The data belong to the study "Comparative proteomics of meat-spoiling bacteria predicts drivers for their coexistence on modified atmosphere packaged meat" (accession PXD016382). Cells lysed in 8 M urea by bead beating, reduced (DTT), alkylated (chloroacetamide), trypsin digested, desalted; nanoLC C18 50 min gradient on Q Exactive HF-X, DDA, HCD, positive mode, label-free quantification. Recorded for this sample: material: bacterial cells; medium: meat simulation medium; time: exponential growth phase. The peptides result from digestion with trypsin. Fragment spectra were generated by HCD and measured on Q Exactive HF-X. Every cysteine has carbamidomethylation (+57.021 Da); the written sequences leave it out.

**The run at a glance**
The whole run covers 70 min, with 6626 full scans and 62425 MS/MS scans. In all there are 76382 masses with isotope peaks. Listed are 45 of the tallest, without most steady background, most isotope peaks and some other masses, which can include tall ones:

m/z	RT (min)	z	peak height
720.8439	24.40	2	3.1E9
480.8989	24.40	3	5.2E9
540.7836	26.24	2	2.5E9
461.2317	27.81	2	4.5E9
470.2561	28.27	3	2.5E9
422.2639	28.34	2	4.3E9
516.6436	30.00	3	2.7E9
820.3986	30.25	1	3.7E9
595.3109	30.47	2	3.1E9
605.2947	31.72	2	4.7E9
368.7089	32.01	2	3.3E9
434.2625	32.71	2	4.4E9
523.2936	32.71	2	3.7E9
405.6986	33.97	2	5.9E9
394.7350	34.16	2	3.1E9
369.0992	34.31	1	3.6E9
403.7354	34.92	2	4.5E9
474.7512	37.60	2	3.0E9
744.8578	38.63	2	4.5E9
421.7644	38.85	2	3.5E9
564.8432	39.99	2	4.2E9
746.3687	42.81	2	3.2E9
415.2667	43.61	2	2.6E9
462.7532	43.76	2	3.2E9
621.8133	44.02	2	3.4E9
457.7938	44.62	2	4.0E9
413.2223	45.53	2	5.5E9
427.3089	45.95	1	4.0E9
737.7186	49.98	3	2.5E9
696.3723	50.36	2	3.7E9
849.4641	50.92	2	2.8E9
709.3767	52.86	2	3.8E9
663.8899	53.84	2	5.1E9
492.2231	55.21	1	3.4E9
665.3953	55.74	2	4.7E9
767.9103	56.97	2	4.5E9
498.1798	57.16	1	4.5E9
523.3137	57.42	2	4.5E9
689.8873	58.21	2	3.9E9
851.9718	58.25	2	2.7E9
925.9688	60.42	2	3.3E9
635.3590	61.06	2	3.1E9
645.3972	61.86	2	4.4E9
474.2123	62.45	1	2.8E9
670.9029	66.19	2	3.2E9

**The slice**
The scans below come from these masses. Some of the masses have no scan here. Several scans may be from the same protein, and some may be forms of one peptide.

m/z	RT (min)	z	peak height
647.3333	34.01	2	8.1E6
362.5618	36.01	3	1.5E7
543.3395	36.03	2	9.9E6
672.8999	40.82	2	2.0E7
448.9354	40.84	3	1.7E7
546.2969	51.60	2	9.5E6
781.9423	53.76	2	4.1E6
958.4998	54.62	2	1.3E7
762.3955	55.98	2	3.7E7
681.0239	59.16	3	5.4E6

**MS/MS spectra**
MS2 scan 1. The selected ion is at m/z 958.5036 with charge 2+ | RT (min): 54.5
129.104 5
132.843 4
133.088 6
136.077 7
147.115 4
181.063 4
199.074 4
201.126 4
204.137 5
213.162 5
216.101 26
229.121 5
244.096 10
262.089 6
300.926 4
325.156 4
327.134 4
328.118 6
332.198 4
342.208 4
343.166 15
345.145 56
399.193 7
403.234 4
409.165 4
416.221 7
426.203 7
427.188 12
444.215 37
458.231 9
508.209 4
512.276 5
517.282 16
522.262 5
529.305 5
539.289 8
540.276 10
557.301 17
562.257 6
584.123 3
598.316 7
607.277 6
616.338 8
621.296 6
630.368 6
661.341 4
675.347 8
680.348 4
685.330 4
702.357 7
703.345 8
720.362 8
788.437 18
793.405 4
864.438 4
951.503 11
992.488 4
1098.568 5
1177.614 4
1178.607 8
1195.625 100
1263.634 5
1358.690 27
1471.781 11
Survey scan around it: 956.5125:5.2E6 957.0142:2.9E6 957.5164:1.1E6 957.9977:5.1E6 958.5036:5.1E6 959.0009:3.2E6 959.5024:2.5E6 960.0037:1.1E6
Likeliest peptide: TNEVLYPFYGTINAQGK with an M+1 precursor
Certainty: 0.99
Annotated peaks: 147.115 (y1); 204.137 (y2); 332.198 (y3); 403.234 (y4); 517.282 (y5); 630.368 (y6); 788.437 (y8); 951.503 (y9); 1098.568 (y10); 1195.625 (y11); 598.316 (y11^2); 1358.690 (y12); 1471.781 (y13); 216.101 (b2); 345.145 (b3); 444.215 (b4); 557.301 (b5); 720.362 (b6); 129.104 (y1-H2O); 1177.614 (y11-H2O); 1178.607 (y11-NH3); 199.074 (b2-NH3); 327.134 (b3-H2O); 328.118 (b3-NH3); 426.203 (b4-H2O); 427.188 (b4-NH3); 539.289 (b5-H2O); 540.276 (b5-NH3); 702.357 (b6-H2O); 703.345 (b6-NH3); 416.221 (a4); 529.305 (a5); 201.126 (EV-CO internal); 213.162 (VL internal); 229.121 (EV internal); 244.096 (NE internal); 325.156 (NEV-H2O internal); 342.208 (EVL internal); 343.166 (NEV internal); 136.077 (immonium Y)

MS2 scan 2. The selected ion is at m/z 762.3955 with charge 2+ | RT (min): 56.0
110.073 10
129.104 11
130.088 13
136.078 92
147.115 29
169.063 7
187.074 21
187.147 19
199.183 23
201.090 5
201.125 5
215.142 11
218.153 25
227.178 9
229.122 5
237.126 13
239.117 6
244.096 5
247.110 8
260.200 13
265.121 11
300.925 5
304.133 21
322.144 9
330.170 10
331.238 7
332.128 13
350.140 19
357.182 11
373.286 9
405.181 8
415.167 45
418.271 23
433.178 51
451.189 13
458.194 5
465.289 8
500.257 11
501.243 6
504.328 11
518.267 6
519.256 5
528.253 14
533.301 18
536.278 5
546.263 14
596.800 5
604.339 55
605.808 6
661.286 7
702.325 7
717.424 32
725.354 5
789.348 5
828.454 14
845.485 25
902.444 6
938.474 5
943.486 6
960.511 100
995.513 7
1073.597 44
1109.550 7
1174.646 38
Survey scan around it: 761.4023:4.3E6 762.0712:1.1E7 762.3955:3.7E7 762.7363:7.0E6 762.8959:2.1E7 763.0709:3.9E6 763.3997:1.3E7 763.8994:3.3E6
Likeliest peptide: EGYTLDQIADSIAK
Certainty: 0.99
Annotated peaks: 147.115 (y1); 218.153 (y2); 331.238 (y3); 418.271 (y4); 533.301 (y5); 604.339 (y6); 717.424 (y7); 845.485 (y8); 960.511 (y9); 1073.597 (y10); 1174.646 (y11); 187.074 (b2); 350.140 (b3); 451.189 (b4); 129.104 (y1-H2O); 130.088 (y1-NH3); 201.125 (y2-NH3); 828.454 (y8-NH3); 943.486 (y9-NH3); 169.063 (b2-H2O); 332.128 (b3-H2O); 433.178 (b4-H2O); 546.263 (b5-H2O); 661.286 (b6-H2O); 789.348 (b7-H2O); 902.444 (b8-H2O); 322.144 (a3); 187.147 (TL-CO internal); 215.142 (TL internal); 229.122 (LD internal); 237.126 (YT-CO internal); 244.096 (DQ internal); 247.110 (YT-H2O internal); 265.121 (YT internal); 330.170 (TLD internal); 357.182 (LDQ internal); 136.078 (immonium Y)

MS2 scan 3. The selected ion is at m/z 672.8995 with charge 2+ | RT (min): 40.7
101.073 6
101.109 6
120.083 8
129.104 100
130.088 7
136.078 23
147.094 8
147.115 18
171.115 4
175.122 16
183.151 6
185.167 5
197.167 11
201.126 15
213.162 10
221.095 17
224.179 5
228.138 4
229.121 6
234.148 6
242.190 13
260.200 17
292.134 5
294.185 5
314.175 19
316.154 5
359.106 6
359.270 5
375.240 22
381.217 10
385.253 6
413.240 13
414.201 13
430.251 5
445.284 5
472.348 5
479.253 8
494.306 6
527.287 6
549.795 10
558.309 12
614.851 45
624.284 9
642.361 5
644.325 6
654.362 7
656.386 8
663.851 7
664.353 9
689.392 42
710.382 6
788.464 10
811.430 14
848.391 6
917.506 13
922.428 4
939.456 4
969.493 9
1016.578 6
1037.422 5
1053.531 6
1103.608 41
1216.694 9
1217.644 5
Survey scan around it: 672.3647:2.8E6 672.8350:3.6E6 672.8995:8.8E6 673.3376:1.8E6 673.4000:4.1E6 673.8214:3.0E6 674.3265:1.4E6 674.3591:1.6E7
Likeliest peptide: KISVEVPIGSTSK
Certainty: 0.99
Annotated peaks: 147.115 (y1); 234.148 (y2); 479.253 (y5); 689.392 (y7); 788.464 (y8); 917.506 (y9); 1016.578 (y10); 1103.608 (y11); 1216.694 (y12); 242.190 (b2); 129.104 (y1-H2O); 130.088 (y1-NH3); 224.179 (b2-H2O); 101.109 (a1); 316.154 (SVE internal)
Apparently also in the isolation window: YGANQTTDISFK [z=2] - 221.095 (b2); 292.134 (b3); 294.185 (y2); 381.217 (y3); 494.306 (y4); 710.382 (y6); 811.430 (y7); 1053.531 (y9)

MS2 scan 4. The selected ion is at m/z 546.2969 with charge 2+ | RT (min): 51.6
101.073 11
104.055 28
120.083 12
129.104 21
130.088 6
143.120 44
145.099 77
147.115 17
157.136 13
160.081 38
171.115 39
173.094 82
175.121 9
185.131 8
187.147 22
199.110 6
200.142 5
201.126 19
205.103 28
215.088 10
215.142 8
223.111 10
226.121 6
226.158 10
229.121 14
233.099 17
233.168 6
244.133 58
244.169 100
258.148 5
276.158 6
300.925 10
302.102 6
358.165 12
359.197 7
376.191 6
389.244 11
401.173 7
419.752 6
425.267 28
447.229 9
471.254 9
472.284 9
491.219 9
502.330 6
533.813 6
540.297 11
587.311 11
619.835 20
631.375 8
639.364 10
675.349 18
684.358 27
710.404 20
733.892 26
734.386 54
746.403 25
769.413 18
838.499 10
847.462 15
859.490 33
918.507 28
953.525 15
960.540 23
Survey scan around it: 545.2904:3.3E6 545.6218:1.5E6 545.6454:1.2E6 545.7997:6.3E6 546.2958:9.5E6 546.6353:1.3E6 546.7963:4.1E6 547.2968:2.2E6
Likeliest peptide: MTLDEIIEK
Certainty: 0.90
Annotated peaks: 147.115 (y1); 276.158 (y2); 389.244 (y3); 502.330 (y4); 631.375 (y5); 746.403 (y6); 859.490 (y7); 960.540 (y8); 233.099 (b2); 129.104 (y1-H2O); 130.088 (y1-NH3); 258.148 (y2-H2O); 215.088 (b2-H2O); 205.103 (a2); 104.055 (immonium M)
Apparently also in the isolation window: TAALFDIDPK [z=2] - 173.094 (b2); 244.133 (b3); 244.169 (y2); 359.197 (y3); 472.284 (y4); 587.311 (y5); 734.386 (y6); 847.462 (y7); 918.507 (y8)

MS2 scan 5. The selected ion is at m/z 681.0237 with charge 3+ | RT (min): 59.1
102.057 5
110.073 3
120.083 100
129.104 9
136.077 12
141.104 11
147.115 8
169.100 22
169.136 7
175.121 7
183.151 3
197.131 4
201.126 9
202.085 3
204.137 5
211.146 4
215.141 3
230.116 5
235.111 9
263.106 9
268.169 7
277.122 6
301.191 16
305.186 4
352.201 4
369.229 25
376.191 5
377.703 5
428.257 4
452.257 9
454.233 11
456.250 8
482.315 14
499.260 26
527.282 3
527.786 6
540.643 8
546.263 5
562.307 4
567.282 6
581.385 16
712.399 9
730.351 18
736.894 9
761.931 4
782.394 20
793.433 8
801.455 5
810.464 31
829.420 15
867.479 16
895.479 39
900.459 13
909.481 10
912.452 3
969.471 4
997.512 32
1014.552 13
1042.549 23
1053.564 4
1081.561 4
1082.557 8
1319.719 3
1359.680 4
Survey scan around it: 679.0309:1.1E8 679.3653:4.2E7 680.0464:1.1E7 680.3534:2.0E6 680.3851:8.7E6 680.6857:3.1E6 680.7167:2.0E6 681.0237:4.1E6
Likeliest peptide: YRLEGYLFPAVYDFSAK with an M+2 precursor
Certainty: 0.99
Annotated peaks: 147.115 (y1); 305.186 (y3); 452.257 (y4); 567.282 (y5); 730.351 (y6); 829.420 (y7); 900.459 (y8); 997.512 (y9); 499.260 (y9^2); 562.307 (b4); 782.394 (b6); 895.479 (b7); 1042.549 (b8); 736.894 (b12^2); 129.104 (y1-H2O); 201.126 (y2-NH3); 867.479 (a7); 1014.552 (a8); 141.104 (PA-CO internal); 169.100 (PA internal); 235.111 (FS internal); 263.106 (DF internal); 268.169 (PAV internal); 546.263 (PAVYD internal); 102.057 (immonium E); 120.083 (immonium F); 136.077 (immonium Y)

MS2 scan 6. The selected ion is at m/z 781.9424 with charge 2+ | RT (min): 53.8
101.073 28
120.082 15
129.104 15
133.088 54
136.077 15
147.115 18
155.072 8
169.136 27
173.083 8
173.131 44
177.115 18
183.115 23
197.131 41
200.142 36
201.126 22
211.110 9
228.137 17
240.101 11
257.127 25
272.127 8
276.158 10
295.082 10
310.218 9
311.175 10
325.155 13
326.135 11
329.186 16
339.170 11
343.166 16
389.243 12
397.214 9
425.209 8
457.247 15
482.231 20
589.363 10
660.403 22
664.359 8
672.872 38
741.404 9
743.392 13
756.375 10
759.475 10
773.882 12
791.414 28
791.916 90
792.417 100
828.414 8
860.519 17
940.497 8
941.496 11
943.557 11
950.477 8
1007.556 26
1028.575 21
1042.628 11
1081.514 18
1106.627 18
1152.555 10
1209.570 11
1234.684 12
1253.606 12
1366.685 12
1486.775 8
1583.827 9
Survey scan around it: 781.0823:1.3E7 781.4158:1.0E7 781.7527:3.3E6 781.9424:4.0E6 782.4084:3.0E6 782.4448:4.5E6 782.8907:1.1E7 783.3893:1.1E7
Likeliest peptide: TVQQVM[+15.9949]TVASLLEK
Certainty: 0.90
Annotated peaks: 147.115 (y1); 276.158 (y2); 389.243 (y3); 589.363 (y5); 660.403 (y6); 759.475 (y7); 860.519 (y8); 1007.556 (y9); 1106.627 (y10); 1234.684 (y11); 201.126 (b2); 329.186 (b3); 457.247 (b4); 129.104 (y1-H2O); 943.557 (y9-CH4SO); 1042.628 (y10-CH4SO); 672.872 (y12-H2O^2); 183.115 (b2-H2O); 311.175 (b3-H2O); 173.131 (a2); 101.073 (immonium Q)
Apparently also in the isolation window: QAGVGAMVMSEISER [z=2] - 257.127 (b3); 950.477 (y8); 1081.514 (y9); 1152.555 (y10); 1209.570 (y11)

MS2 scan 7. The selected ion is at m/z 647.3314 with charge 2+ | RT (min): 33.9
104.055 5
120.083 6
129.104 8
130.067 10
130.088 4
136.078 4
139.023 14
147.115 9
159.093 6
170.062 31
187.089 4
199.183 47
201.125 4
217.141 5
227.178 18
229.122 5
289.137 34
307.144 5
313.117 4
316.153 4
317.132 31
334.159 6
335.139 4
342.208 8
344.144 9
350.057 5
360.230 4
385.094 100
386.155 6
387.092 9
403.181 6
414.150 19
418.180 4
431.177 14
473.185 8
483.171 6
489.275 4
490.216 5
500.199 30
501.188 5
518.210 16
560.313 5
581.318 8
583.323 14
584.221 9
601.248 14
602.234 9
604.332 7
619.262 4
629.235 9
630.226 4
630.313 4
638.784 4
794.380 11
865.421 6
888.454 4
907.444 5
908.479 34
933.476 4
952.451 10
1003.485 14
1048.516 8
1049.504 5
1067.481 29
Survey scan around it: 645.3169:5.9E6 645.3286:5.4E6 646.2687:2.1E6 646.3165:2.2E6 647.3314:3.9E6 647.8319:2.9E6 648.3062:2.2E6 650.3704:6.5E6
Likeliest peptide: LLDSAM[+15.9949]SAENVK
Certainty: 0.99
Annotated peaks: 147.115 (y1); 360.230 (y3); 489.275 (y4); 560.313 (y5); 794.380 (y7); 865.421 (y8); 952.451 (y9); 1067.481 (y10); 227.178 (b2); 342.208 (b3); 129.104 (y1-H2O); 130.088 (y1-NH3); 630.313 (y6-NH3); 888.454 (y9-CH4SO); 1003.485 (y10-CH4SO); 199.183 (a2); 316.153 (LDS internal); 104.055 (immonium M)

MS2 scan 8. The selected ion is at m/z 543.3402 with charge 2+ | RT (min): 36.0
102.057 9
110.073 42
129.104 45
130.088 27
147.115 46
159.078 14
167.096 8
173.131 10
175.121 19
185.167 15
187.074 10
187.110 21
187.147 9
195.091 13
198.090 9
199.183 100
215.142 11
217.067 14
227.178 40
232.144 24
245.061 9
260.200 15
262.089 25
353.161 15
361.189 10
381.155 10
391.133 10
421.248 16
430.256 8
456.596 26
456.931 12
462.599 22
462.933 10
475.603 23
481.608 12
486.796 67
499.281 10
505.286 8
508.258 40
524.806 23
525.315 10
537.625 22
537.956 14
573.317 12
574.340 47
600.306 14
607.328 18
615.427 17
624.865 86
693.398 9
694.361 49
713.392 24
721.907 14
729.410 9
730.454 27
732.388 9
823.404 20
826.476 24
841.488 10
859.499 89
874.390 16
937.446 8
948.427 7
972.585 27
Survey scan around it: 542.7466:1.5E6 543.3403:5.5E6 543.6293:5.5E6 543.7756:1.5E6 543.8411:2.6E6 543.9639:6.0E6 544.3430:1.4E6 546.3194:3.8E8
Likeliest peptide: ILEDKNIIK
Certainty: 0.99
Annotated peaks: 147.115 (y1); 260.200 (y2); 615.427 (y5); 730.454 (y6); 859.499 (y7); 430.256 (y7^2); 972.585 (y8); 486.796 (y8^2); 227.178 (b2); 713.392 (b6); 826.476 (b7); 129.104 (y1-H2O); 130.088 (y1-NH3); 841.488 (y7-H2O); 421.248 (y7-H2O^2); 199.183 (a2); 102.057 (immonium E)
Apparently also in the isolation window: M[+15.9949]NESVFEGR [z=2] - 175.121 (y1); 232.144 (y2); 262.089 (b2); 361.189 (y3); 391.133 (b3); 508.258 (y4); 607.328 (y5); 694.361 (y6); 823.404 (y7); 937.446 (y8)

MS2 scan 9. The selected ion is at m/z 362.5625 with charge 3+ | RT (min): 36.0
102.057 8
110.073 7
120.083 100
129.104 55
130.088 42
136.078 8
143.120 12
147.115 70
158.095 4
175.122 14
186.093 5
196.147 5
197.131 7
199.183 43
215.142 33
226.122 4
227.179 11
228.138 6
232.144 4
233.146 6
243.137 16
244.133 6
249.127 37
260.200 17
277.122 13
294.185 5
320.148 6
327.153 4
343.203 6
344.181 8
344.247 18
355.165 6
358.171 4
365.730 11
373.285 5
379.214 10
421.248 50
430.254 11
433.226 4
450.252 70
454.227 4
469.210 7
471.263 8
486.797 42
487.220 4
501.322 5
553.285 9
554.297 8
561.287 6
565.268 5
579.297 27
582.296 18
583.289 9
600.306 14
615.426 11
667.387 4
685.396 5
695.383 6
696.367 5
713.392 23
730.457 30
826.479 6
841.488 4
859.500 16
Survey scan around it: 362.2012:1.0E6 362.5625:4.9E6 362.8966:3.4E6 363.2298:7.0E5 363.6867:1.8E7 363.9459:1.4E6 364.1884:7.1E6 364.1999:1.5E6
The same neutral mass as scan 8, in a different charge state and at about the same time. Recurring here: scan 8's b7, y1, y2, y5, y6, y7, y7^2 and y8^2.
Likeliest peptide: ILEDKNIIK
Certainty: 0.99
Annotated peaks: 147.115 (y1); 260.200 (y2); 373.285 (y3); 615.426 (y5); 730.457 (y6); 365.730 (y6^2); 859.500 (y7); 430.254 (y7^2); 486.797 (y8^2); 227.179 (b2); 713.392 (b6); 826.479 (b7); 129.104 (y1-H2O); 130.088 (y1-NH3); 841.488 (y7-H2O); 421.248 (y7-H2O^2); 695.383 (b6-H2O); 696.367 (b6-NH3); 199.183 (a2); 685.396 (a6); 471.263 (DKNI internal); 487.220 (EDKN internal); 102.057 (immonium E)

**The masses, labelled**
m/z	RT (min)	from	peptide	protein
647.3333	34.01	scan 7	LLDSAM[+15.9949]SAENVK	mltG
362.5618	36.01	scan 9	ILEDKNIIK	mltG
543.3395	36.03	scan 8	ILEDKNIIK	mltG
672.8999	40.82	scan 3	KISVEVPIGSTSK	mltG
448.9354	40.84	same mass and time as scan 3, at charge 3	KISVEVPIGSTSK	mltG
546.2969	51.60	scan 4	MTLDEIIEK	mltG
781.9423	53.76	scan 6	TVQQVM[+15.9949]TVASLLEK	mltG
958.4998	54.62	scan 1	TNEVLYPFYGTINAQGK with an M+1 precursor	mltG
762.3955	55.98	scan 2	EGYTLDQIADSIAK	mltG
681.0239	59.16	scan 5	YRLEGYLFPAVYDFSAK with an M+2 precursor	mltG

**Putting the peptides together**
- Scans 1, 2, 3, 4, 5, 6, 7, 8 and 9: 8 peptides of Endolytic murein transglycosylase (mltG, A0AAW9K061). These scans cover residues 73-85, 90-98, 151-164, 193-230 and 235-265 of its 385 residues.